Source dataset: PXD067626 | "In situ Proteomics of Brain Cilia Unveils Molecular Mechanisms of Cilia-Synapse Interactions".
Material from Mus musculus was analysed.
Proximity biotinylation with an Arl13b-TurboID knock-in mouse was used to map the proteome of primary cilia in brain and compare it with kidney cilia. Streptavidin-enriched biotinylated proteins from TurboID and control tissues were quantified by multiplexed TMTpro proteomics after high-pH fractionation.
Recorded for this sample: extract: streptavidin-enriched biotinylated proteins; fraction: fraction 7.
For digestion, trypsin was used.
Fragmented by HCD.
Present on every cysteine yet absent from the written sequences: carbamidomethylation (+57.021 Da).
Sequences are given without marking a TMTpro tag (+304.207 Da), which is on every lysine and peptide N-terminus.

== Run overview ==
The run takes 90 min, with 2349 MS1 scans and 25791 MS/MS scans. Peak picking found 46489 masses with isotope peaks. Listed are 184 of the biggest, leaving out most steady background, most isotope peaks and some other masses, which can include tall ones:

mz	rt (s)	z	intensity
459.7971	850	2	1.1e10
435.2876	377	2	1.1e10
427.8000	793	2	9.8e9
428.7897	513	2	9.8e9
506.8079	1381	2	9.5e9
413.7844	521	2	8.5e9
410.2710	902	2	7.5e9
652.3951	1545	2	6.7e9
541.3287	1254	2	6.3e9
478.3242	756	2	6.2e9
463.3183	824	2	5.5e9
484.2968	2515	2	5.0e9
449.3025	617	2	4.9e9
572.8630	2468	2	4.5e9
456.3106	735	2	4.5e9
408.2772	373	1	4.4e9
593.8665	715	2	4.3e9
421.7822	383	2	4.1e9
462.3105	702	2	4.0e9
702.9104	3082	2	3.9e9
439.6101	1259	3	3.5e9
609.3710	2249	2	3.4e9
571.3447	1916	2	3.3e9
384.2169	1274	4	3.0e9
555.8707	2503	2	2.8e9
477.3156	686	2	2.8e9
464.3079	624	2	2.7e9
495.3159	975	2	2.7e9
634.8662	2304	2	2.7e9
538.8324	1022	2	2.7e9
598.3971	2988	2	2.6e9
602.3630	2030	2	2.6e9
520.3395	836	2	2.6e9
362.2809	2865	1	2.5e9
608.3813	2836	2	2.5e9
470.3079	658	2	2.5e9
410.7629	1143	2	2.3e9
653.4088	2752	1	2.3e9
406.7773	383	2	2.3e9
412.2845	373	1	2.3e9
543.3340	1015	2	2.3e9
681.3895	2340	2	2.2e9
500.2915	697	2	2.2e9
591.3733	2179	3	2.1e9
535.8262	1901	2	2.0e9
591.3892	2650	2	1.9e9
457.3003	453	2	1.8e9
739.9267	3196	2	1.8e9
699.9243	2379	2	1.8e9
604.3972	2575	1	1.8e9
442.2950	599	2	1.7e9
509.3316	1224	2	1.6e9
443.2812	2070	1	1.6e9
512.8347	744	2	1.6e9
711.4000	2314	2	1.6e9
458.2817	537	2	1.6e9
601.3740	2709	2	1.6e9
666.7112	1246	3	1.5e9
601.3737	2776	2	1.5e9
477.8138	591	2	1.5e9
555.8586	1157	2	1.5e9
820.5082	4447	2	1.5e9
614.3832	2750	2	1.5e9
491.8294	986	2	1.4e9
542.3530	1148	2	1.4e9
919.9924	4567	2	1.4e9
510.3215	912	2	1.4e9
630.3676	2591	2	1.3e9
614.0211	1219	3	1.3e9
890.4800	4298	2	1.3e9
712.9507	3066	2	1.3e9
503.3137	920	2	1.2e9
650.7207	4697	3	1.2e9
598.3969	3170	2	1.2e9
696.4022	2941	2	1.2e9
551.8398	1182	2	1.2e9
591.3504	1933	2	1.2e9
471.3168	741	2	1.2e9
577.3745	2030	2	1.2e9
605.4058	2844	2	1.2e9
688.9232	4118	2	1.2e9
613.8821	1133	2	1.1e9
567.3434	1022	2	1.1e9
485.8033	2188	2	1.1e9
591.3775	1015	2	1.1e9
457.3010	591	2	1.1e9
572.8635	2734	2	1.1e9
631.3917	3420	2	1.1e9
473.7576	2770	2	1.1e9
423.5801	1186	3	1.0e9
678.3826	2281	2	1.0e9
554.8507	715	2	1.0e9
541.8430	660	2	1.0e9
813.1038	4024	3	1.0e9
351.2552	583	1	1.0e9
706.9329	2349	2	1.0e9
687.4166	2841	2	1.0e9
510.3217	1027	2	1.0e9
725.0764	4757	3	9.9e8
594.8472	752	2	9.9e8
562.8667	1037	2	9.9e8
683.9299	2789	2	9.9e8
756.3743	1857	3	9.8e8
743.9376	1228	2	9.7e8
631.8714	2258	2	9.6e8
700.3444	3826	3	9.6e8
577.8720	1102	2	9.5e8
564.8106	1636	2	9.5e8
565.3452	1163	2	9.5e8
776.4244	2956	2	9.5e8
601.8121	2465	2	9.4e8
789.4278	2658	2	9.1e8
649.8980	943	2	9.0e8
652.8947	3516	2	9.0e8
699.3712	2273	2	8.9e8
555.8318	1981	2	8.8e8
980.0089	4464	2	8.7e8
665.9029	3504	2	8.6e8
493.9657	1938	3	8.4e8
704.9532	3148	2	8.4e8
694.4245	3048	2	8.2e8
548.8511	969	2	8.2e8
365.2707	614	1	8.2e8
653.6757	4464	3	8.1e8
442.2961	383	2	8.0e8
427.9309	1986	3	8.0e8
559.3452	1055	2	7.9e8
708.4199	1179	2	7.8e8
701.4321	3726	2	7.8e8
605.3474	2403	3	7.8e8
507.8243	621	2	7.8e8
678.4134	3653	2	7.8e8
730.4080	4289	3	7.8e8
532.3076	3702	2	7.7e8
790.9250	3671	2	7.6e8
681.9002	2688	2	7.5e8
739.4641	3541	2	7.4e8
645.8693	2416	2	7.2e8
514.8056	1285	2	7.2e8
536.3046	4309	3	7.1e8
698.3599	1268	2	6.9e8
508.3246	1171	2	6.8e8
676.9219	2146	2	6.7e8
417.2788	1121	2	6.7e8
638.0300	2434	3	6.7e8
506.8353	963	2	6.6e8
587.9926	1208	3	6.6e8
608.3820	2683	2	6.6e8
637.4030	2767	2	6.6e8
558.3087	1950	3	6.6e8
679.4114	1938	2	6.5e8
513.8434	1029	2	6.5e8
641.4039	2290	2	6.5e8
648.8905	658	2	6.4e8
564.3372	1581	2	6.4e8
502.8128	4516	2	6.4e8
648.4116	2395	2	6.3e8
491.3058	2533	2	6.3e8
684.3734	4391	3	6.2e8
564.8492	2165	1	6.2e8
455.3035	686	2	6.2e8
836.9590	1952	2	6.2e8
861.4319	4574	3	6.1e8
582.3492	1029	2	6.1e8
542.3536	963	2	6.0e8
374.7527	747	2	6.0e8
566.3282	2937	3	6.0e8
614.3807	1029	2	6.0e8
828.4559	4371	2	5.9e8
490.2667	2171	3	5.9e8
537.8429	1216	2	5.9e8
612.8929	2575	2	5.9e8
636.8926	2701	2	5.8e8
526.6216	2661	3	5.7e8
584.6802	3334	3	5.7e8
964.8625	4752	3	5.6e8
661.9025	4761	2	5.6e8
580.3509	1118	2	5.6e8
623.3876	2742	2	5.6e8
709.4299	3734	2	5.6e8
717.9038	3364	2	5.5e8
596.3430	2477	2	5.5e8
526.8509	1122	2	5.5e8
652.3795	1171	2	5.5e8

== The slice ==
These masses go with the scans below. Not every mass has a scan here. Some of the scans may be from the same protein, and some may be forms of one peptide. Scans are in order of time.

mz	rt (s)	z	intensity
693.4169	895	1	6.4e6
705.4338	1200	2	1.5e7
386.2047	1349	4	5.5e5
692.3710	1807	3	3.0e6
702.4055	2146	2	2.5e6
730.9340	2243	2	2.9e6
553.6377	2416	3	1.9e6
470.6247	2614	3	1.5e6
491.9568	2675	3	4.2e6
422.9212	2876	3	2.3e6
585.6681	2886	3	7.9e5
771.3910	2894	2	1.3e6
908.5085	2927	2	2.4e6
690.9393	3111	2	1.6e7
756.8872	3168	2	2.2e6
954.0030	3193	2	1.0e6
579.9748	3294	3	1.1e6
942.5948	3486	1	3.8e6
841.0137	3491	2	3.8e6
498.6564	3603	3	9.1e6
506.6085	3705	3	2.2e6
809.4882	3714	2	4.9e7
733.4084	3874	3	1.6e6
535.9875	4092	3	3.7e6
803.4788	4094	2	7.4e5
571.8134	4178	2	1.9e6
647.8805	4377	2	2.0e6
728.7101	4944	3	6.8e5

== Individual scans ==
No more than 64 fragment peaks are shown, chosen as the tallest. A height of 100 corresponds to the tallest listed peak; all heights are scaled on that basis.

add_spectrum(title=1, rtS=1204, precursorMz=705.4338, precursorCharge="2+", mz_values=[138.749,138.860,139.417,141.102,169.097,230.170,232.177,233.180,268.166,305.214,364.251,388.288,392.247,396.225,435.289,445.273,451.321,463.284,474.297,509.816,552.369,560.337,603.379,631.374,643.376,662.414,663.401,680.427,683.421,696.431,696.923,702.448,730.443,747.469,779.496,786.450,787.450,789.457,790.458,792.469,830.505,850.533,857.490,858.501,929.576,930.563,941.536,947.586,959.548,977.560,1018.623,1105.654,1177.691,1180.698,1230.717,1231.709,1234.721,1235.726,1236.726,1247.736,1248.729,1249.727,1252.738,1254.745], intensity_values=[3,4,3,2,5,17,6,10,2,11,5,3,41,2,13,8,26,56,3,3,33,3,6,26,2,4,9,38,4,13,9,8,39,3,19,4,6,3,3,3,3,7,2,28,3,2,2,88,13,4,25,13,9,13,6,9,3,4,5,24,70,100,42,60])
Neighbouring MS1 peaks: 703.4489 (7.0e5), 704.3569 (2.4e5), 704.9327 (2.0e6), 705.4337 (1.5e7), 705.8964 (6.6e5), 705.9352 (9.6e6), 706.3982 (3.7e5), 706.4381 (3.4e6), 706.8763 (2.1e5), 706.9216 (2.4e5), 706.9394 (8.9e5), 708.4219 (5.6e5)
Ions assigned: 141.102: internal AP-CO, 169.097: internal AP, 268.166: internal PAV, 305.214: cleaved tag, 364.251: a1, 392.247: b1, 396.225: internal PAVQ, 435.289: a2, 445.273: b2-H2O, 451.321: y1, 463.284: b2, 474.297: y6(2+), 509.816: y7(2+), 552.369: y2, 560.337: b3, 603.379: a4, 631.374: b4, 662.414: y3-H2O, 663.401: y3-NH3, 680.427: y3, 696.431: precursor-H2O(2+), 696.923: precursor-NH3(2+), 702.448: a5, 730.443: b5, 779.496: y4, 830.505: a6, 850.533: y5, 858.501: b6, 929.576: y6-H2O, 930.563: y6-NH3, 941.536: b7-H2O, 947.586: y6, 959.548: b7, 1018.623: y7
Candidate sequences:
* SAPAVQTK - 0.99
Source protein: Trifunctional enzyme subunit beta, mitochondrial (Hadhb, Q99JY0)

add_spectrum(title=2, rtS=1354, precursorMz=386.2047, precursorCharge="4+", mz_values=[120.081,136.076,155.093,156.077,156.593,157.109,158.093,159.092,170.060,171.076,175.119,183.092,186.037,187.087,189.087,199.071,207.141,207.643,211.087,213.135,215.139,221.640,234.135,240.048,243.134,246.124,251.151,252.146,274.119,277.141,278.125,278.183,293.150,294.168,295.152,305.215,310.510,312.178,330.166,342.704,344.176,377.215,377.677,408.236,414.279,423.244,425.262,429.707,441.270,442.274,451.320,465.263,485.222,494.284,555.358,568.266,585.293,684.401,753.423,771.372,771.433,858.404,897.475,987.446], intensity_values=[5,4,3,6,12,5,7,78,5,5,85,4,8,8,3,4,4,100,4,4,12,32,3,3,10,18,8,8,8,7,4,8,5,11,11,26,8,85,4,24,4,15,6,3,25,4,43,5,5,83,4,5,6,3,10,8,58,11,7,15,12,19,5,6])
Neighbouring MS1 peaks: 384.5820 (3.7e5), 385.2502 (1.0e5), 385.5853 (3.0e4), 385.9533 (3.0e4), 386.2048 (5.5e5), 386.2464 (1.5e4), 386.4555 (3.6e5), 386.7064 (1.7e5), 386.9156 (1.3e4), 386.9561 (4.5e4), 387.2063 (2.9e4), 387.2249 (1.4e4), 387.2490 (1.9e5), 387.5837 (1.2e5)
Ions assigned: 156.593: y2(2+), 157.109: y1-H2O, 158.093: y1-NH3, 159.092: imm(W), 175.119: y1, 213.135: y3(2+), 215.139: internal LE-CO, 221.640: b1(2+), 243.134: internal LE, 246.124: internal SW-CO, 251.151: internal IH, 274.119: internal SW, 278.183: b2(2+), 293.150: y4(2+), 294.168: y2-H2O, 295.152: y2-NH3, 305.215: cleaved tag, 312.178: y2, 330.166: internal LES, 342.704: b3(2+), 377.215: b4-H2O(2+), 377.677: y5-NH3(2+), 408.236: y3-NH3, 414.279: a1, 425.262: y3, 429.707: y6(2+), 442.274: b1, 485.222: y7-H2O(2+), 555.358: b2, 568.266: y4-NH3, 585.293: y4, 684.401: b3, 753.423: b4-H2O, 771.372: y5, 771.433: b4, 858.404: y6, 987.446: y7
Candidate sequences:
* HLESWCIHR - 0.99
Source protein: NADH dehydrogenase [ubiquinone] 1 beta subcomplex subunit 9 (Ndufb9, Q9CQJ8)

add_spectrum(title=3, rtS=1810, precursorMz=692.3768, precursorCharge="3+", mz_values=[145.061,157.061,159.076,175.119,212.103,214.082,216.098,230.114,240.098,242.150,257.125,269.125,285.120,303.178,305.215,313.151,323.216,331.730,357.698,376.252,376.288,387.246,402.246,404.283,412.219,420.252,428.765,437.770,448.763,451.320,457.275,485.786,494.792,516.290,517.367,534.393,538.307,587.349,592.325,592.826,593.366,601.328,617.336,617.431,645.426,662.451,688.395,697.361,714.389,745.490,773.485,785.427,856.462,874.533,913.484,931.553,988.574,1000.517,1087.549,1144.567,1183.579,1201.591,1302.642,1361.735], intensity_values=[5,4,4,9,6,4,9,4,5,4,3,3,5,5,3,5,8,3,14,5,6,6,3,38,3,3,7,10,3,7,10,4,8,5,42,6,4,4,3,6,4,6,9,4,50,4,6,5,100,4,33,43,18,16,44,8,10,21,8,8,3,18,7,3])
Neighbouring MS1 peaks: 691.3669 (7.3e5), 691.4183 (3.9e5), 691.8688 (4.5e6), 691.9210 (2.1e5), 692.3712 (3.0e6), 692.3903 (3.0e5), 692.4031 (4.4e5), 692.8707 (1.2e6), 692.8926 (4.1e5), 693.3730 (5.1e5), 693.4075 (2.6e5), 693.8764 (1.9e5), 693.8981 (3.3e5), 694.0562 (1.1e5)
Ions assigned: 145.061: internal GS, 159.076: internal TG, 175.119: y1, 212.103: internal QT-H2O, 216.098: internal TN, 230.114: internal QT, 242.150: internal LQ, 257.125: internal QQ, 303.178: y2, 305.215: cleaved tag, 313.151: internal PTN, 357.698: y6(2+), 376.288: a1, 402.246: y3, 404.283: b1, 412.219: internal PTNV, 516.290: y4, 517.367: b2, 617.336: y5, 617.431: a3, 645.426: b3, 697.361: y6-NH3, 714.389: y6, 745.490: a4, 773.485: b4, 785.427: y7, 856.462: y8, 874.533: b5, 913.484: y9, 931.553: b6, 988.574: b7, 1000.517: y10, 1087.549: y11, 1144.567: y12, 1183.579: y13-H2O, 1201.591: y13, 1302.642: y14, 1361.735: b12
Candidate sequences:
* VLQQTGGSSGAAPTNVQR - 0.99
Source protein: Aminoacyl tRNA synthase complex-interacting multifunctional protein 2 (Aimp2, Q8R010)

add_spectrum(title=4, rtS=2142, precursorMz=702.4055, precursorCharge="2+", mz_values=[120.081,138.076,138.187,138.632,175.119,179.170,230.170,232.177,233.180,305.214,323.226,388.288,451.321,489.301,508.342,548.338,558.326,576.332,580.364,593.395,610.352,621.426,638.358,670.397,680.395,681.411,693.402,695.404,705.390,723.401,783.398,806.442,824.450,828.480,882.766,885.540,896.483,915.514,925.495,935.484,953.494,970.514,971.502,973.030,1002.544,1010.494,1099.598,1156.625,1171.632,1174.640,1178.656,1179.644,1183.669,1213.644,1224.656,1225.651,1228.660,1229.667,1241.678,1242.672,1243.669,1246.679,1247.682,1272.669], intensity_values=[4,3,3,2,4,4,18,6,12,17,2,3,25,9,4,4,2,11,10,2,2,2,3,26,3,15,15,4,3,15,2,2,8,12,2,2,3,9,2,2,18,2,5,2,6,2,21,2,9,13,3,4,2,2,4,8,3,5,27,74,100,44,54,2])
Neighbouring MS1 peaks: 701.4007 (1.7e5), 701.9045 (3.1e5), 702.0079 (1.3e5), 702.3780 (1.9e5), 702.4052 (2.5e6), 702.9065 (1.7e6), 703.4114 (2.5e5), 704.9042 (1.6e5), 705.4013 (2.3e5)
Ions assigned: 120.081: imm(F), 305.214: cleaved tag, 451.321: y1, 489.301: b2, 548.338: a3, 558.326: b3-H2O, 576.332: b3, 580.364: y2, 681.411: y3, 693.402: precursor-H2O(2+), 695.404: a4, 705.390: b4-H2O, 723.401: b4, 806.442: b5-H2O, 824.450: b5, 828.480: y4, 915.514: y5, 925.495: a6, 935.484: b6-H2O, 953.494: b6, 1002.544: y6
Candidate sequences:
* PSSFTEK - 0.99
Source protein: Rho GTPase-activating protein 32 (Arhgap32, Q811P8)

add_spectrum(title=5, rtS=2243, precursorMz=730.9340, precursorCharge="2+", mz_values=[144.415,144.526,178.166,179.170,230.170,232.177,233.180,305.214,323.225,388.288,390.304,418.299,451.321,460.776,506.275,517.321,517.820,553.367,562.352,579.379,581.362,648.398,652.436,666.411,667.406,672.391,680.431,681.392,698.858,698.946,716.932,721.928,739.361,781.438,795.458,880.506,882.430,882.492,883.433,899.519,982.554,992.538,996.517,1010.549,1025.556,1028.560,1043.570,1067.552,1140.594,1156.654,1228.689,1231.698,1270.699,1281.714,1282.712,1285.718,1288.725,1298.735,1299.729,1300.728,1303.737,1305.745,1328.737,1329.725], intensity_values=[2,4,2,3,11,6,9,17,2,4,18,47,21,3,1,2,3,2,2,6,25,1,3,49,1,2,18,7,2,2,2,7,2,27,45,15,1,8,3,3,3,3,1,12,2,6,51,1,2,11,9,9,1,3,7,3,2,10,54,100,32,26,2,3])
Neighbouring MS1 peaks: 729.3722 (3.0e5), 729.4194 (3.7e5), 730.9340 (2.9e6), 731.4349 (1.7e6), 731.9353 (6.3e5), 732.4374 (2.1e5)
Ions assigned: 305.214: cleaved tag, 390.304: a1, 418.299: b1, 451.321: y1, 553.367: a2, 562.352: y2-NH3, 579.379: y2, 581.362: b2, 648.398: y3-H2O, 652.436: a3, 666.411: y3, 680.431: b3, 721.928: precursor-H2O(2+), 781.438: y4, 795.458: b4, 880.506: y5, 882.492: b5, 982.554: a6, 992.538: b6-H2O, 1010.549: b6, 1025.556: y6-H2O, 1043.570: y6
Candidate sequences:
* IYVDSQK - 0.99
Source protein: Asparagine--tRNA ligase, cytoplasmic (Nars1, Q8BP47)

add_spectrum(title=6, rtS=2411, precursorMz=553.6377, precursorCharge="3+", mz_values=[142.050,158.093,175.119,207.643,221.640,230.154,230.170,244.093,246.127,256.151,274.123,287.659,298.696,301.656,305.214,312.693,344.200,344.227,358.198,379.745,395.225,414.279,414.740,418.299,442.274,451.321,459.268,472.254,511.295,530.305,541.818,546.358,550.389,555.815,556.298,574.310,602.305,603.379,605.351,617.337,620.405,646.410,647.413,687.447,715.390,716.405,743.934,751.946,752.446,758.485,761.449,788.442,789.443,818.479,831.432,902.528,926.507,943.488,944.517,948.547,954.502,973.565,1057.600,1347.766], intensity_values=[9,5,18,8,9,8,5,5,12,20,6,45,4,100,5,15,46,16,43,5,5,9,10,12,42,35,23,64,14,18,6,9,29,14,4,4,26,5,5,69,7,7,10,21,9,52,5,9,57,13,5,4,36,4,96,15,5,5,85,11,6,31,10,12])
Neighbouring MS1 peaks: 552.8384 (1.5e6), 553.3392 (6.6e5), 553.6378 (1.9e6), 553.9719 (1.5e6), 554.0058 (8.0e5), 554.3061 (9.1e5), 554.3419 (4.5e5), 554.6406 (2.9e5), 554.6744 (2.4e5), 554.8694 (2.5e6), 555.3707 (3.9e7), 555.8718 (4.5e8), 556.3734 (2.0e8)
Ions assigned: 158.093: y1-NH3, 175.119: y1, 221.640: b1(2+), 246.127: internal CI-CO, 274.123: internal CI, 301.656: b2(2+), 305.214: cleaved tag, 358.198: b3(2+), 414.279: a1, 414.740: b4(2+), 442.274: b1, 459.268: y4, 472.254: b5(2+), 530.305: y5, 556.298: b7-H2O(2+), 574.310: a2, 602.305: b2, 617.337: y6, 715.390: b3, 716.405: y7, 831.432: y8, 926.507: y9-H2O, 944.517: y9, 1057.600: y10
Candidate sequences:
* HCILDVSANAVR - 0.99
Source protein: Disks large homolog 4 (Dlg4, Q62108)

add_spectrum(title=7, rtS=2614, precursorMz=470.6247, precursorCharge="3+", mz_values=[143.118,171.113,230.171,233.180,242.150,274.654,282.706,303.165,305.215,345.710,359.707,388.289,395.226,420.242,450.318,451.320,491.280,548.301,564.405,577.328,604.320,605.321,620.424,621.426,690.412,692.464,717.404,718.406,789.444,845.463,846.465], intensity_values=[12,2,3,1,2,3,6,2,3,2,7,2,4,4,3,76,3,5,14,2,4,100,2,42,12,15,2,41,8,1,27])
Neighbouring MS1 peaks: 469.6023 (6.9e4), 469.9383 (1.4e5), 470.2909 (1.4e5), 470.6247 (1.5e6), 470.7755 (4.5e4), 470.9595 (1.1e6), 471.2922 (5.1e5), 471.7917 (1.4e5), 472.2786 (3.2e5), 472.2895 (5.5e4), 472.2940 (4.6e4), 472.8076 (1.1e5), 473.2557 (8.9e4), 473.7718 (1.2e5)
Ions assigned: 143.118: internal GI-CO, 171.113: internal GI, 242.150: internal GIA, 282.706: y2(2+), 305.215: cleaved tag, 420.242: b1, 451.320: y1, 491.280: b2, 548.301: b3, 564.405: y2, 577.328: a4, 605.321: b4, 621.426: y3, 690.412: a5, 692.464: y4, 718.406: b5, 789.444: b6, 846.465: b7
Candidate sequences:
* DAGGIAGLK - 0.99
Source protein: Amino acid transporter heavy chain SLC3A2 (Slc3a2, P10852)

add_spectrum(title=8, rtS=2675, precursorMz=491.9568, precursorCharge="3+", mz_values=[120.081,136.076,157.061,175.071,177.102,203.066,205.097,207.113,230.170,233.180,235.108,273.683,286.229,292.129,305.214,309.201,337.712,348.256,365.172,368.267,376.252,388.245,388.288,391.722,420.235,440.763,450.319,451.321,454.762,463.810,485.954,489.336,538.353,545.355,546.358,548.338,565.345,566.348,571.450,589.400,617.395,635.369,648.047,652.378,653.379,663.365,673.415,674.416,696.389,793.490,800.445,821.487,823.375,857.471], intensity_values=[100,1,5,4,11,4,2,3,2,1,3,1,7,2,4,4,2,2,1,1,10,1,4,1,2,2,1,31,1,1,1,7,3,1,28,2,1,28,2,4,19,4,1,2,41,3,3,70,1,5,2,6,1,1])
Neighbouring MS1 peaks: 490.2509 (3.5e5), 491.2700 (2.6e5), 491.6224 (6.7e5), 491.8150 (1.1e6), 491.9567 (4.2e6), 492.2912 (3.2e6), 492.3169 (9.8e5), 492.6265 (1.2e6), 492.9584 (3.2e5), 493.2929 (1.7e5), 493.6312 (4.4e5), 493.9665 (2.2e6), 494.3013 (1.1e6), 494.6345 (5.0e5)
Ions assigned: 120.081: imm(F), 175.071: internal SD-CO, 177.102: internal GF-CO, 203.066: internal SD, 205.097: internal GF, 207.113: internal FS-CO, 235.108: internal FS, 292.129: internal GFS, 305.214: cleaved tag, 348.256: a1, 376.252: b1, 391.722: y4-H2O(2+), 420.235: y5-H2O(2+), 451.321: y1, 485.954: precursor-H2O(3+), 489.336: b2, 546.358: b3, 548.338: y2-H2O, 566.348: y2, 589.400: a4, 617.395: b4, 635.369: y3-H2O, 653.379: y3, 674.416: b5, 793.490: a6, 800.445: y4, 821.487: b6, 857.471: y5
Candidate sequences:
* ALGAGFSDK - 0.99
Source protein: Trifunctional enzyme subunit beta, mitochondrial (Hadhb, Q99JY0)

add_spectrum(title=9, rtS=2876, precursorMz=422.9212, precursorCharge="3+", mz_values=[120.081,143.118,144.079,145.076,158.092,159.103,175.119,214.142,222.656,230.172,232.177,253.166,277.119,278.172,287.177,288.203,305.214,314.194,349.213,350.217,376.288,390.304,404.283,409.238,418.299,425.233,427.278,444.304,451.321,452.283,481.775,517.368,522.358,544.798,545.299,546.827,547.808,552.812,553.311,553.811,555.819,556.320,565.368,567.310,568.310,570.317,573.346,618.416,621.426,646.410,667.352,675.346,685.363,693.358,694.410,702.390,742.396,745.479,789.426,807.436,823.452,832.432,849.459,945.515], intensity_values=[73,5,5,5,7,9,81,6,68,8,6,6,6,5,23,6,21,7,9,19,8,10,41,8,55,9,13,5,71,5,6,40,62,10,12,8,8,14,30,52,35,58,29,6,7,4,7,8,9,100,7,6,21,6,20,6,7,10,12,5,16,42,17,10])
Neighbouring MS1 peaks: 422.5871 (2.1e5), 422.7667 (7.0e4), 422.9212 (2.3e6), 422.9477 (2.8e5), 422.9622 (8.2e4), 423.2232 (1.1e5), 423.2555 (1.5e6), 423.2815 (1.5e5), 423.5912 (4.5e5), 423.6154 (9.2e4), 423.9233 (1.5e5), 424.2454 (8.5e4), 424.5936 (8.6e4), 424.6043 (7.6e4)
Ions assigned: 120.081: imm(F), 158.092: y1-NH3, 175.119: y1, 214.142: y3-NH3(2+), 222.656: y3(2+), 278.172: y4-H2O(2+), 287.177: y4(2+), 305.214: cleaved tag, 314.194: y2-NH3, 427.278: y3-NH3, 444.304: y3, 452.283: b1, 546.827: b6(2+), 556.320: y4-NH3, 565.368: b2, 573.346: y4, 685.363: y5-NH3, 694.410: b3, 702.390: y5, 823.452: b4
Candidate sequences:
* FLEELRR - 0.98
Source protein: Coiled-coil domain containing 92B (Ccdc92b, Q5SUE3)

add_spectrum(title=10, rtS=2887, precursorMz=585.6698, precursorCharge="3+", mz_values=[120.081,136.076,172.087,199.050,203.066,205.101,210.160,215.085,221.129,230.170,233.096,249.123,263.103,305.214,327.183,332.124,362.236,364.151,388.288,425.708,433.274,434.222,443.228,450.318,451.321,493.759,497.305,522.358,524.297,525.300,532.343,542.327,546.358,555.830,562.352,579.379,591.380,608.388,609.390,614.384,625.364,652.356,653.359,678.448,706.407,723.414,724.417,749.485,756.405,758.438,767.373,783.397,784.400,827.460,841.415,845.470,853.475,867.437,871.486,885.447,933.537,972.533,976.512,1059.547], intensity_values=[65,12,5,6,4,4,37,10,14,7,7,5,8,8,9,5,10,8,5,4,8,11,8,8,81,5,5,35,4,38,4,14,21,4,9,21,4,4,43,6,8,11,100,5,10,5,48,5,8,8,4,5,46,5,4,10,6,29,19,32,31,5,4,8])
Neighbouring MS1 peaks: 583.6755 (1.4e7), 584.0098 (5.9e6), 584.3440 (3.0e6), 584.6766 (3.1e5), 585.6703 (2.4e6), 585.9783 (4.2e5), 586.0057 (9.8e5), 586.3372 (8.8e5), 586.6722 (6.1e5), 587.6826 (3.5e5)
Ions assigned: 305.214: cleaved tag, 433.274: b1, 451.321: y1, 546.358: b2, 562.352: y2-NH3, 579.379: y2, 653.359: y9-NH3(2+), 678.448: y3, 758.438: b4, 827.460: b5-H2O, 845.470: b5, 976.512: b6, 1059.547: b7-H2O
Candidate sequences:
* QLPDSMTVQK - 0.99
Source protein: Tubulin-specific chaperone E (Tbce, Q8CIV8)

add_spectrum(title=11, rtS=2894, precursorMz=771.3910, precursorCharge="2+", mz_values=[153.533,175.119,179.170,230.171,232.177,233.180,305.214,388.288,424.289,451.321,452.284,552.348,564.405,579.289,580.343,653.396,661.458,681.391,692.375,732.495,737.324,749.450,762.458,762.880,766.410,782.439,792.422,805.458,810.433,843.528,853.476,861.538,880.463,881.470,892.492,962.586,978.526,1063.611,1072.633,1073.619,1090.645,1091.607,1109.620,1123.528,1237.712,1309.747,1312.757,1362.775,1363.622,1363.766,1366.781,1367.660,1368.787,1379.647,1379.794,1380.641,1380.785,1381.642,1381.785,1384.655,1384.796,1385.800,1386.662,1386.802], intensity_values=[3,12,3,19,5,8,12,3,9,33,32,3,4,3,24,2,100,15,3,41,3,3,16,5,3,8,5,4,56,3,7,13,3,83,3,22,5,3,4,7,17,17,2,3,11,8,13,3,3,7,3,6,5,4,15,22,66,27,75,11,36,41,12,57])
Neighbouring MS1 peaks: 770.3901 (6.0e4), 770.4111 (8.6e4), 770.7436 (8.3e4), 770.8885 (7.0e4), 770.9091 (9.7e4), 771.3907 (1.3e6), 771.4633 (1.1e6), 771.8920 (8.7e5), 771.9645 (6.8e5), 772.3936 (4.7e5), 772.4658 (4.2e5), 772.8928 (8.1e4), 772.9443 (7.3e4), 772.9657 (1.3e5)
Ions assigned: 175.119: y1, 305.214: cleaved tag, 579.289: b2, 692.375: b3, 737.324: y6, 762.880: precursor-NH3(2+), 805.458: b4, 892.492: b5, 1123.528: y9, 1367.660: b9
Candidate sequences:
* NCLLSLCSDR - 0.90
Source protein: Protein zyg-11 homolog B (Zyg11b, Q3UFS0)
Probable second peptide in the scan: FQTEAPLK, 2+, precursor 771.46. Ions: 451.321: y1, 564.405: y2, 580.343: b2, 661.458: y3, 681.391: b3, 732.495: y4, 810.433: b4, 861.538: y5, 881.470: b5, 962.586: y6, 978.526: b6, 1090.645: y7, 1091.607: b7

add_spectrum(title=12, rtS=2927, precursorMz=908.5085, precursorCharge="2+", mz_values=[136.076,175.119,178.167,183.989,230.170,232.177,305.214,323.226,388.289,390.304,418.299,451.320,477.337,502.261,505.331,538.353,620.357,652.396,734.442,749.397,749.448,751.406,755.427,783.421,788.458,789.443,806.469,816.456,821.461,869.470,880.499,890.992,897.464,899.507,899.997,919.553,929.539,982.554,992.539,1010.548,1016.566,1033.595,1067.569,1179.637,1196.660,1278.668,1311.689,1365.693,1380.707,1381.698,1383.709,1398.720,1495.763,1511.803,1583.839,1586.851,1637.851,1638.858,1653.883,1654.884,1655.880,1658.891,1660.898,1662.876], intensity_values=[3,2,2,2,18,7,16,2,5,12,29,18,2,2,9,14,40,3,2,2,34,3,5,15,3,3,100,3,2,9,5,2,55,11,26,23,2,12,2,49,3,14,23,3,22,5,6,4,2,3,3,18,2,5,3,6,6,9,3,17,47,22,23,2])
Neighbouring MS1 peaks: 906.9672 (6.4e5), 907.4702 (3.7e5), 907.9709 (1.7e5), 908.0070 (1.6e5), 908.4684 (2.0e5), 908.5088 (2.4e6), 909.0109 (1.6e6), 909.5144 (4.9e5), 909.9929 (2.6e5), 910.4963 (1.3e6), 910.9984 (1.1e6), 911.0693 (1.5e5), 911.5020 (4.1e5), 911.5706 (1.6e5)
Ions assigned: 136.076: imm(Y), 305.214: cleaved tag, 390.304: a1, 418.299: b1, 451.320: y1, 477.337: a2, 505.331: b2, 538.353: y2, 620.357: b3, 652.396: y3, 749.448: y4, 755.427: a4, 783.421: b4, 788.458: y5-H2O, 789.443: y5-NH3, 806.469: y5, 869.470: a5, 897.464: b5, 899.507: precursor-H2O(2+), 899.997: precursor-NH3(2+), 919.553: y6, 982.554: a6, 992.539: b6-H2O, 1010.548: b6, 1016.566: y7-NH3, 1033.595: y7, 1067.569: b7, 1179.637: y8-NH3, 1196.660: y8, 1278.668: b9, 1311.689: y9, 1365.693: b10, 1380.707: y10-H2O, 1381.698: y10-NH3, 1398.720: y10
Candidate sequences:
* LSDYNIGPNSK - 0.99
Source protein: Ubiquitin-like protein 4A (Ubl4a, P21126)

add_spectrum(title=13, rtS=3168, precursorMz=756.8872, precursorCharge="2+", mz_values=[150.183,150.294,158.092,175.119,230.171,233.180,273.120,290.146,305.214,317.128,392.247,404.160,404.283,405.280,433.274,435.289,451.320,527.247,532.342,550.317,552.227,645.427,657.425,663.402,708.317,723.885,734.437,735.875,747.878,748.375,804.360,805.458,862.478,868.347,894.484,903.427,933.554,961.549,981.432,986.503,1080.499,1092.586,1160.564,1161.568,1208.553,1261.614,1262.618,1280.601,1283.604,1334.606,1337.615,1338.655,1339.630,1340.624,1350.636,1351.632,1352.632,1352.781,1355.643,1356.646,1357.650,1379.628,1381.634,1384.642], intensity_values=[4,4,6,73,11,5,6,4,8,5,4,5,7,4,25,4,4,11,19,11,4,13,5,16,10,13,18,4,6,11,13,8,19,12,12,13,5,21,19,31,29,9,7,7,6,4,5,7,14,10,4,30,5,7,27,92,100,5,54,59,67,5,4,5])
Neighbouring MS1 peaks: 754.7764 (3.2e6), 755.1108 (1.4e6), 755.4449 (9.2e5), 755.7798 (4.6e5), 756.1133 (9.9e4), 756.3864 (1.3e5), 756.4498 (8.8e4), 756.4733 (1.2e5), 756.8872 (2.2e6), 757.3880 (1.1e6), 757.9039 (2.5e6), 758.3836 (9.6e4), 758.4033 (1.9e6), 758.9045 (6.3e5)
Ions assigned: 158.092: y1-NH3, 175.119: y1, 273.120: y2-NH3, 290.146: y2, 305.214: cleaved tag, 317.128: internal CGV, 404.160: y3-NH3, 405.280: a1, 433.274: b1, 532.342: b2, 552.227: y4, 645.427: b3, 708.317: y6, 747.878: precursor-H2O(2+), 748.375: precursor-NH3(2+), 805.458: b4, 862.478: b5, 868.347: y7, 933.554: a6, 961.549: b6, 981.432: y8, 1080.499: y9, 1092.586: b7, 1338.655: b9
Candidate sequences:
* QVLCGVMMDR - 0.99
Source protein: Alpha-adducin (Add1, Q9QYC0)

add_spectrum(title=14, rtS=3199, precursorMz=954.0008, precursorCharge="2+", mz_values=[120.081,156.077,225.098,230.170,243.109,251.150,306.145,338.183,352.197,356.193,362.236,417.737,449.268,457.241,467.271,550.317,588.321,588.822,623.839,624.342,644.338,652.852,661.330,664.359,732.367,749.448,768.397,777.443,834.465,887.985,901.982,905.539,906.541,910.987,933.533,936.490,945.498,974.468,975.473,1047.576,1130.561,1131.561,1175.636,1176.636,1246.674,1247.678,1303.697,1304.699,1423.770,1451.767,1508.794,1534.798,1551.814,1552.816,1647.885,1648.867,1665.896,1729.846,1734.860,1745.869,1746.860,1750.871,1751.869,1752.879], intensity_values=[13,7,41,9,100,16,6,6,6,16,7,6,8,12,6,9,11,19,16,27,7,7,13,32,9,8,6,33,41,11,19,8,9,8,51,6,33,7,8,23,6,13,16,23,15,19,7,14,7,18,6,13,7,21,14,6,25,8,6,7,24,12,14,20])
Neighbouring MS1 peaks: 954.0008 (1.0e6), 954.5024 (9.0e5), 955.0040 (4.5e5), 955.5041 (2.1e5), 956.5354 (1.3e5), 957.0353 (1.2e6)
Ions assigned: 120.081: imm(F), 225.098: y2-H2O, 243.109: y2, 251.150: internal LH, 306.145: internal GFT, 338.183: y3-H2O, 352.197: internal TLH, 356.193: y3, 362.236: b1, 449.268: b2, 457.241: y4, 550.317: b3, 661.330: y6, 664.359: b4, 732.367: y7, 749.448: a5, 777.443: b5, 834.465: b6, 905.539: a7, 906.541: a7 isotope, 933.533: b7, 974.468: y9, 975.473: y9 isotope, 1047.576: b8, 1130.561: y11, 1175.636: b9, 1176.636: b9 isotope, 1246.674: b10, 1247.678: b10 isotope, 1303.697: b11, 1551.814: b13
Candidate sequences:
* GSTNLGVNQAGFTLHS - 0.99
Source protein: Alpha-adducin (Add1, Q9QYC0)

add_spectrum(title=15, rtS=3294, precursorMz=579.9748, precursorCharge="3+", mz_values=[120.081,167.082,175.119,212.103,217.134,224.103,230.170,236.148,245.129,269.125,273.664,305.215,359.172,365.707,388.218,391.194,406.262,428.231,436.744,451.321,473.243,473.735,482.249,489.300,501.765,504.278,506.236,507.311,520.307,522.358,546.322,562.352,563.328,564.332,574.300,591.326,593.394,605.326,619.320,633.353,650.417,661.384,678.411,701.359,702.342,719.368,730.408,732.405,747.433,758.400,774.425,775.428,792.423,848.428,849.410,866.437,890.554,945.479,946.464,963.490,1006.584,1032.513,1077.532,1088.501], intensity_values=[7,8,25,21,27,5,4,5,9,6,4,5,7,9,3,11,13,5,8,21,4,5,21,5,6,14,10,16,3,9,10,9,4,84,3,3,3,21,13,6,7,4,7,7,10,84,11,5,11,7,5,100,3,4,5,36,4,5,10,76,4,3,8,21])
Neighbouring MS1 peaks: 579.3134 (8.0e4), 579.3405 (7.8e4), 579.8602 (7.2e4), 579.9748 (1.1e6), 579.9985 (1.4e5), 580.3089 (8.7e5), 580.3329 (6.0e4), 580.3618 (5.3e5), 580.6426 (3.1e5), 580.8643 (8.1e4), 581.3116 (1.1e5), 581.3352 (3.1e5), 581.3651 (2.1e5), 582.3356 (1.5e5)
Ions assigned: 120.081: imm(F), 175.119: y1, 212.103: internal PN, 217.134: internal PF-CO, 245.129: internal PF, 269.125: internal GPN, 305.215: cleaved tag, 359.172: internal NPF, 391.194: y3, 406.262: b1, 473.243: y8-H2O(2+), 473.735: y8-NH3(2+), 482.249: y8(2+), 489.300: b2-H2O, 504.278: y4, 507.311: b2, 546.322: b3-H2O, 564.332: b3, 574.300: precursor-NH3(3+), 605.326: y5, 661.384: b4, 701.359: y6-H2O, 702.342: y6-NH3, 719.368: y6, 747.433: a5, 758.400: b5-NH3, 775.428: b5, 848.428: y7-H2O, 849.410: y7-NH3, 866.437: y7, 945.479: y8-H2O, 946.464: y8-NH3, 963.490: y8, 1077.532: y9
Candidate sequences:
* TTGPNPFNTLTDR - 0.99
Source protein: Alpha-adducin (Add1, Q9QYC0)

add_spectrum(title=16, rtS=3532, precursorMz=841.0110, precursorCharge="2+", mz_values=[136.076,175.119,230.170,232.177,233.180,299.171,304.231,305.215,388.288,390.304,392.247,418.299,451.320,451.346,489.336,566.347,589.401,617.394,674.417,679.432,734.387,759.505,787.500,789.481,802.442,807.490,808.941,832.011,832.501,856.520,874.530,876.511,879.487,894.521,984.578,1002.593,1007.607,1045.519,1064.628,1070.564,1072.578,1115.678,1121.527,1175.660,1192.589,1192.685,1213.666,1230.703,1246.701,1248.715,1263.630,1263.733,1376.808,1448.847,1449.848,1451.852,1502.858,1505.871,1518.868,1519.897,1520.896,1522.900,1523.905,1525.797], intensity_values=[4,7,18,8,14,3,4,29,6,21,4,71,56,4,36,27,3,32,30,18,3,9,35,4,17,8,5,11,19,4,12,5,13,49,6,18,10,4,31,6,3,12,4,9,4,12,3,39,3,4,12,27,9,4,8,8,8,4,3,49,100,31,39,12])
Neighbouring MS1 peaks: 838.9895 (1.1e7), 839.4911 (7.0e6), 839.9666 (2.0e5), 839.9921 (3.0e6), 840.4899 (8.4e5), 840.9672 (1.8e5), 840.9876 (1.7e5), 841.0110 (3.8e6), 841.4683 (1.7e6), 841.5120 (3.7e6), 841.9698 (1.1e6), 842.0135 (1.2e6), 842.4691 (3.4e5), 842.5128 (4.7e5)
Ions assigned: 299.171: internal QGI, 305.215: cleaved tag, 390.304: a1, 418.299: b1, 451.320: y1, 489.336: b2, 566.347: y2, 589.401: a3, 617.394: b3, 674.417: b4, 679.432: y3, 759.505: a5, 787.500: b5, 789.481: y4-H2O, 807.490: y4, 832.011: precursor-H2O(2+), 832.501: precursor-NH3(2+), 856.520: b6-H2O, 874.530: b6, 876.511: y5-H2O, 894.521: y5, 984.578: b7-H2O, 1002.593: b7, 1007.607: y6, 1064.628: y7, 1115.678: b8, 1175.660: y8-NH3, 1192.685: y8, 1213.666: b9-NH3, 1230.703: b9, 1246.701: y9-NH3, 1263.733: y9
Candidate sequences:
* LAQGISQLDK - 0.99
Source protein: Conserved oligomeric Golgi complex subunit 5 (Cog5, Q8C0L8)

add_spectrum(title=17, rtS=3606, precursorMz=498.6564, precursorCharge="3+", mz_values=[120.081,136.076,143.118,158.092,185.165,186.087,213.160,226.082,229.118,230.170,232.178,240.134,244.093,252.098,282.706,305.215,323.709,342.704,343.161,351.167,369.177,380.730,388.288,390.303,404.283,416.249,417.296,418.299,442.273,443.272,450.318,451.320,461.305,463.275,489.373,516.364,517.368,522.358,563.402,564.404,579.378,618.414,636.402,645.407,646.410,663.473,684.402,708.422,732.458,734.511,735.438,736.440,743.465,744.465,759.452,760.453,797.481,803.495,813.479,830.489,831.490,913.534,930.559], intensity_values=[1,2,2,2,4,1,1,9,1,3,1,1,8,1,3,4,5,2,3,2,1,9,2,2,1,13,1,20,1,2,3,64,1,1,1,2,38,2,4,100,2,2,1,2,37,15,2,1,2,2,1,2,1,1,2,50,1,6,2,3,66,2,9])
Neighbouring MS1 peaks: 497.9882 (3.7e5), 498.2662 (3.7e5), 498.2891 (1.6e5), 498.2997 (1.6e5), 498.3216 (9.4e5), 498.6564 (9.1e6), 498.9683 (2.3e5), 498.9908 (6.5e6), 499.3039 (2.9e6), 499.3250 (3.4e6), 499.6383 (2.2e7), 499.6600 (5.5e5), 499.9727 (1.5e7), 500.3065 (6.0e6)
Ions assigned: 158.092: internal NA-CO, 185.165: internal VL-CO, 186.087: internal NA, 213.160: internal VL, 226.082: internal EN-H2O, 229.118: internal VE, 244.093: internal EN, 282.706: y2(2+), 305.215: cleaved tag, 343.161: internal VEN, 390.303: a1, 418.299: b1, 451.320: y1, 489.373: a2, 517.368: b2, 564.404: y2, 618.414: a3, 646.410: b3, 663.473: y3, 732.458: a4, 734.511: y4, 760.453: b4, 803.495: a5, 813.479: b5-H2O, 831.490: b5, 913.534: b6-NH3, 930.559: b6
Candidate sequences:
* LVENAVLK - 0.99
Source protein: A-kinase anchor protein 7 isoform alpha (Akap7, O55074)

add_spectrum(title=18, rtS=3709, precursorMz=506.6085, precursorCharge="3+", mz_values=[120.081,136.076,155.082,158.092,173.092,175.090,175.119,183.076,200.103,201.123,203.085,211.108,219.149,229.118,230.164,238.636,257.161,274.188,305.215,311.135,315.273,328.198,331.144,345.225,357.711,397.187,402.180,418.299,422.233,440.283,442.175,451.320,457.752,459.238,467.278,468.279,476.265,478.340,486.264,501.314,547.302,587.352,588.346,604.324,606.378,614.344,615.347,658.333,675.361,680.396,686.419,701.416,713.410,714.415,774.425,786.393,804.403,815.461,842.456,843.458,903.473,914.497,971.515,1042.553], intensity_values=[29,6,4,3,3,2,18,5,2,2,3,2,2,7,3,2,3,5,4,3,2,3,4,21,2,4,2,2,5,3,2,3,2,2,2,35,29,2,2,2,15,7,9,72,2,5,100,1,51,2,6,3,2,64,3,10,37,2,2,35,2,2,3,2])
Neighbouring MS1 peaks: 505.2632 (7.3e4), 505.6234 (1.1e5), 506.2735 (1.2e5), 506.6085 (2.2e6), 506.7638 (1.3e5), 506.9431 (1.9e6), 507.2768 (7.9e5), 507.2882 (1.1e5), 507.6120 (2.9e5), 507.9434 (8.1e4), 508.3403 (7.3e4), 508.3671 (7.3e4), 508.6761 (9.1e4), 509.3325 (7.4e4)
Ions assigned: 120.081: imm(F), 136.076: imm(Y), 158.092: y1-NH3, 175.090: internal AM-CO, 175.119: y1, 200.103: internal AGA, 201.123: internal VE-CO, 203.085: internal AM, 211.108: internal VE-H2O, 229.118: internal VE, 238.636: y4(2+), 257.161: y2-NH3, 274.188: y2, 305.215: cleaved tag, 328.198: y3-NH3, 331.144: internal AGAM, 345.225: y3, 440.283: a1, 459.238: y4-NH3, 468.279: b1, 476.265: y4, 547.302: y5, 587.352: a2, 604.324: y6, 615.347: b2, 658.333: y7-NH3, 675.361: y7, 686.419: a3, 714.415: b3, 786.393: y8-H2O, 804.403: y8, 815.461: a4, 843.458: b4, 903.473: y9, 914.497: b5, 971.515: b6, 1042.553: b7
Candidate sequences:
* YFVEAGAMAVR - 0.99
Source protein: T-complex protein 1 subunit alpha (Tcp1, P11983)

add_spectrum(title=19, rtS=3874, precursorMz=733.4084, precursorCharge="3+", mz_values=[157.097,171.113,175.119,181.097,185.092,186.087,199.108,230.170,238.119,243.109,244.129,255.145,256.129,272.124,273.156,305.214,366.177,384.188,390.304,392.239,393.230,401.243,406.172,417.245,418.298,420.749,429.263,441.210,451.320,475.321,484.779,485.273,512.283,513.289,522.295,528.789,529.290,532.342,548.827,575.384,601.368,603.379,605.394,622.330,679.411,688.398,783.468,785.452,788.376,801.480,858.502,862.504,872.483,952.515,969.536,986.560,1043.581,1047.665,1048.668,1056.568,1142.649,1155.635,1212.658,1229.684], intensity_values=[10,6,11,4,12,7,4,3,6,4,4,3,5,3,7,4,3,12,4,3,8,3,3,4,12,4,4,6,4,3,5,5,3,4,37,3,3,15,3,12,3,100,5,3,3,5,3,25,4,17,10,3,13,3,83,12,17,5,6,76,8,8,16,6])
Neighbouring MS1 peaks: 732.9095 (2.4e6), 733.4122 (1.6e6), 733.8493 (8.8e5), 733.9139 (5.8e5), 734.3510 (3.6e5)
Ions assigned: 157.097: internal GV, 171.113: internal PT-CO, 175.119: y1, 181.097: internal PT-H2O, 185.092: internal SP, 186.087: internal GQ, 199.108: internal PT, 238.119: internal PTG-H2O, 243.109: internal GQG, 244.129: internal GVS, 256.129: internal PTG, 272.124: internal SPS, 305.214: cleaved tag, 384.188: internal PTGQ, 390.304: a1, 393.230: y7(2+), 417.245: y3, 418.298: b1, 441.210: internal PTGQG, 475.321: b2, 485.273: y9(2+), 528.789: y10(2+), 529.290: y10(2+) isotope, 532.342: b3, 575.384: a4, 601.368: y5, 603.379: b4, 688.398: y6, 783.468: b6-H2O, 785.452: y7, 801.480: b6, 858.502: b7, 872.483: y8, 952.515: y9-NH3, 969.536: y9, 986.560: b8, 1043.581: b9, 1056.568: y10, 1142.649: b10, 1155.635: y11, 1212.658: y12, 1229.684: b11
Candidate sequences:
* LGGAPTGQGVSPSPSAILER - 0.99
Source protein: SRC kinase signaling inhibitor 1 (Srcin1, Q9QWI6)

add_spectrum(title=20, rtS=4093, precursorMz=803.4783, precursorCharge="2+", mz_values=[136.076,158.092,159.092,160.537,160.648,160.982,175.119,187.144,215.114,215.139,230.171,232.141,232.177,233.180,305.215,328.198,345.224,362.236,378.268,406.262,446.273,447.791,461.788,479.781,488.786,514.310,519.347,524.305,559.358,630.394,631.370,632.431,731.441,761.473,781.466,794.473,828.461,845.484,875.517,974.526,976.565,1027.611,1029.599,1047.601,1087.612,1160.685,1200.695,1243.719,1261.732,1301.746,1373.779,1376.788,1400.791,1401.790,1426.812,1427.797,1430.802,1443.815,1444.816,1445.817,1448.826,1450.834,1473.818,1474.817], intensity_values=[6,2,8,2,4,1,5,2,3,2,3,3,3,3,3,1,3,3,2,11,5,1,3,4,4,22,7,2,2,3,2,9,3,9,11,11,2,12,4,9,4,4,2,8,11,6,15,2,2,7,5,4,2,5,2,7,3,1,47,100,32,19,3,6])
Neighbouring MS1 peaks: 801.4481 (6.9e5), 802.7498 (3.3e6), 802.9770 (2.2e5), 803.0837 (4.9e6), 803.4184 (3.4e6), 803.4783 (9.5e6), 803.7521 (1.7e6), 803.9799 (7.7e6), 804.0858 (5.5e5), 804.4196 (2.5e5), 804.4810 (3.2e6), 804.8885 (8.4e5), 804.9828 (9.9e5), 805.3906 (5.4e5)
Ions assigned: 158.092: y1-NH3, 175.119: y1, 215.114: y2-NH3, 232.141: y2, 305.215: cleaved tag, 328.198: y3-NH3, 345.224: y3, 378.268: a1, 406.262: b1, 446.273: y4, 519.347: b2, 559.358: y5, 630.394: y6, 632.431: b3, 731.441: y7, 761.473: b4, 794.473: precursor-H2O(2+), 828.461: y8-NH3, 845.484: y8, 875.517: b5, 974.526: y9, 976.565: b6, 1029.599: b7-H2O, 1047.601: b7, 1087.612: y10, 1160.685: b8, 1200.695: y11, 1243.719: b9-H2O, 1261.732: b9
Candidate sequences:
* TLLENTAITIGR - 0.99
Source protein: Transportin-1 (Tnpo1, Q8BFY9) (or a close relative)

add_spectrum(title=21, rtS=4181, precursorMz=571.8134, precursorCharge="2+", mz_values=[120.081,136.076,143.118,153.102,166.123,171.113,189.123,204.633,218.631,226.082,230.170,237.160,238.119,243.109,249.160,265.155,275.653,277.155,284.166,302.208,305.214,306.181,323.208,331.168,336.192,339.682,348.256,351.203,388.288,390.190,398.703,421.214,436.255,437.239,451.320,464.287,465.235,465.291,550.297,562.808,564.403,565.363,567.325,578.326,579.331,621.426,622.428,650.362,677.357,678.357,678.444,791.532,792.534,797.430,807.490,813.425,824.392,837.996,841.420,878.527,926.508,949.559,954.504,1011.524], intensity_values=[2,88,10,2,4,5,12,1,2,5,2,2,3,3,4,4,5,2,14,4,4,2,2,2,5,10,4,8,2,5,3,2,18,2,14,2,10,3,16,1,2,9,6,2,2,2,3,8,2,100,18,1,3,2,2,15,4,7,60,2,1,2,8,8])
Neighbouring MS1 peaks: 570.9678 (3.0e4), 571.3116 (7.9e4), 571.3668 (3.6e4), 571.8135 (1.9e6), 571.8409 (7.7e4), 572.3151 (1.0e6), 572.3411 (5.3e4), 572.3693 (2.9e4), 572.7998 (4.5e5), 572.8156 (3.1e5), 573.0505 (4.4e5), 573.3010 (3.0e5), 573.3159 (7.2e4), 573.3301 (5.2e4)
Ions assigned: 136.076: imm(Y), 171.113: y2-H2O, 189.123: y2, 243.109: internal NQ, 249.160: internal YL-CO, 277.155: internal YL, 302.208: y3, 305.214: cleaved tag, 436.255: b1, 550.297: b2, 562.808: precursor-H2O(2+), 650.362: a3, 678.357: b3, 813.425: a4, 824.392: b4-NH3, 841.420: b4, 926.508: a5, 954.504: b5, 1011.524: b6
Candidate sequences:
* MNQYLGI - 0.98
Source protein: Tryptophan 5-hydroxylase 2 (Tph2, Q8CGV2)

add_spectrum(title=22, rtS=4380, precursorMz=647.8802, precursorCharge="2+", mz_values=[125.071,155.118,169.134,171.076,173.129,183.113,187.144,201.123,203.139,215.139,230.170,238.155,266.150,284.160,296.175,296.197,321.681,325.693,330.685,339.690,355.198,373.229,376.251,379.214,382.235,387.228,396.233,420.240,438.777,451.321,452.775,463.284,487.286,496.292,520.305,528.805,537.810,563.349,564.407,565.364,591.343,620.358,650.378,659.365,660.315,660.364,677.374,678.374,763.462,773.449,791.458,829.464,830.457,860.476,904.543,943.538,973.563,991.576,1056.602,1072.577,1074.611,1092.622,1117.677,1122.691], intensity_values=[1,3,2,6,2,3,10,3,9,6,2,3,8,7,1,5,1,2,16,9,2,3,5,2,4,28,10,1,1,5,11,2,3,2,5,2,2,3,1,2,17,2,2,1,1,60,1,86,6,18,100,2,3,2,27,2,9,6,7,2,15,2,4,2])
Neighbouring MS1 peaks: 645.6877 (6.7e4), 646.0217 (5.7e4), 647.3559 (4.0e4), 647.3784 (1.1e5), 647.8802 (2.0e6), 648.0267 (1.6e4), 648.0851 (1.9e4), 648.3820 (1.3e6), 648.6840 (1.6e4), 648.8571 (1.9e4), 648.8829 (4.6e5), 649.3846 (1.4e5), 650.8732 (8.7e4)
Ions assigned: 173.129: internal SI-CO, 183.113: internal SI-H2O, 187.144: internal TL-CO, 201.123: internal SI, 203.139: y2, 215.139: internal TL, 376.251: b1, 463.284: b2, 520.305: b3, 563.349: a4, 591.343: b4, 650.378: a5, 660.364: b5-H2O, 678.374: b5, 763.462: a6, 773.449: b6-H2O, 791.458: b6, 904.543: b7, 973.563: b8-H2O, 991.576: b8, 1074.611: b9-H2O, 1092.622: b9
Candidate sequences:
* ASGASILSTLA - 0.99
Source protein: T-complex protein 1 subunit alpha (Tcp1, P11983)

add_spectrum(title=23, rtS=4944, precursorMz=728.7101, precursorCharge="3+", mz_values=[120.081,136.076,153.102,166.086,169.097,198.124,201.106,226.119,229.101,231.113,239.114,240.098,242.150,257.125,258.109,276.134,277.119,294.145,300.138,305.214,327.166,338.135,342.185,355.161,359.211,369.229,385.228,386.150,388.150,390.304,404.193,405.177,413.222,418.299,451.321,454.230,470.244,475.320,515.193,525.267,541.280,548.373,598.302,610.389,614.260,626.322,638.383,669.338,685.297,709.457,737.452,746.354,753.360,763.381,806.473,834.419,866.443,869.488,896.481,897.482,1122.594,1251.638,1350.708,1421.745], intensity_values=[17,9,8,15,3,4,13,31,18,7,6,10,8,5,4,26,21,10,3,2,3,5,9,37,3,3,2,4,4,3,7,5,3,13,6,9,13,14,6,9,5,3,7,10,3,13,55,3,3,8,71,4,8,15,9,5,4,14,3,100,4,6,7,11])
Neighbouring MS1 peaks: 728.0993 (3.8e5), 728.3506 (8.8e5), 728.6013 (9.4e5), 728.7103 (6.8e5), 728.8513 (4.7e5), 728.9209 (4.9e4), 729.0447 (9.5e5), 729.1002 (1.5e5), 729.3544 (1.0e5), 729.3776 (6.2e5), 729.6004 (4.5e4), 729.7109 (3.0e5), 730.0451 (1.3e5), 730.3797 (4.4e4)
Ions assigned: 120.081: imm(F), 136.076: imm(Y), 166.086: y1, 169.097: internal AP, 198.124: internal PQ-CO, 201.106: internal PM-CO, 226.119: internal PQ, 229.101: internal PM, 240.098: internal QE-H2O, 242.150: internal LQ, 257.125: internal QQ, 258.109: internal QE, 276.134: y2-H2O, 277.119: y2-NH3, 294.145: y2, 300.138: internal APM, 305.214: cleaved tag, 342.185: internal PML, 355.161: internal PQE, 386.150: internal CPQ, 390.304: a1, 404.193: y3-H2O, 405.177: y3-NH3, 413.222: internal APML, 418.299: b1, 454.230: internal PQEV, 470.244: internal PMLQ, 475.320: b2, 515.193: internal CPQE, 525.267: internal PQEVA, 598.302: internal PMLQQ, 610.389: a3, 638.383: b3, 709.457: a4, 737.452: b4, 746.354: y6-NH3, 763.381: y6, 834.419: y7, 869.488: a5, 897.482: b5, 1122.594: b7, 1251.638: b8, 1350.708: b9, 1421.745: b10
Candidate sequences:
* LGYVCPQEVAPMLQQF - 0.99
Source protein: Transportin-1 (Tnpo1, Q8BFY9) (or a close relative)

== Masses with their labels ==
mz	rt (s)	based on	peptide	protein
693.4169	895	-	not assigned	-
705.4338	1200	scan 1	SAPAVQTK	Hadhb
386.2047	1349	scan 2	HLESWCIHR	Ndufb9
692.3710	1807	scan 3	VLQQTGGSSGAAPTNVQR	Aimp2
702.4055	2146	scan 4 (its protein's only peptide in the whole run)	PSSFTEK	Arhgap32 (rests on one peptide)
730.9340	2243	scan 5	IYVDSQK	Nars1
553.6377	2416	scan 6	HCILDVSANAVR	Dlg4
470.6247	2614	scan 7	DAGGIAGLK	Slc3a2
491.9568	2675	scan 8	ALGAGFSDK	Hadhb
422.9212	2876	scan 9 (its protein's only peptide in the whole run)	FLEELRR	Ccdc92b (rests on one peptide)
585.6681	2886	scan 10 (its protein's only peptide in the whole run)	QLPDSMTVQK	Tbce (rests on one peptide)
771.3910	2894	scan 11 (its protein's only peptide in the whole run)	NCLLSLCSDR	Zyg11b (rests on one peptide)
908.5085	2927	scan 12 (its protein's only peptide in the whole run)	LSDYNIGPNSK	Ubl4a (rests on one peptide)
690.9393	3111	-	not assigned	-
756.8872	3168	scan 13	QVLCGVMMDR	Add1
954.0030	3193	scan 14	GSTNLGVNQAGFTLHS	Add1
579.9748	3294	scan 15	TTGPNPFNTLTDR	Add1
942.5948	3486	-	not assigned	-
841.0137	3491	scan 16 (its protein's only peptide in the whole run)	LAQGISQLDK	Cog5 (rests on one peptide)
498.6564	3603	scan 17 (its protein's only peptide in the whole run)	LVENAVLK	Akap7 (rests on one peptide)
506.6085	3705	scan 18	YFVEAGAMAVR	Tcp1
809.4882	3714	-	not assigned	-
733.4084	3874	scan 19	LGGAPTGQGVSPSPSAILER	Srcin1
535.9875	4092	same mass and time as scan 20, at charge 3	TLLENTAITIGR	Tnpo1 (or a close relative)
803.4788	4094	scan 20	TLLENTAITIGR	Tnpo1 (or a close relative)
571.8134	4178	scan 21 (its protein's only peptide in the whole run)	MNQYLGI	Tph2 (rests on one peptide)
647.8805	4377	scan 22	ASGASILSTLA	Tcp1
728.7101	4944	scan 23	LGYVCPQEVAPMLQQF	Tnpo1 (or a close relative)

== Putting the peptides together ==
- Scans 1 and 8: 2 peptides of Trifunctional enzyme subunit beta, mitochondrial (Hadhb, Q99JY0). These scans cover residues 35-42 and 121-129 of its 475 residues.
- Scans 13, 14 and 15: 3 peptides of Alpha-adducin (Add1, Q9QYC0). These scans cover residues 210-225, 522-531 and 558-570 of its 735 residues.
- Scans 18 and 22: 2 peptides of T-complex protein 1 subunit alpha (Tcp1, P11983). These scans cover residues 299-309 and 322-332 of its 556 residues.
- Scans 20 and 23: 2 peptides of Transportin-1 (Tnpo1, Q8BFY9). These scans cover residues 774-801 of its 898 residues. Each could also come from a close relative.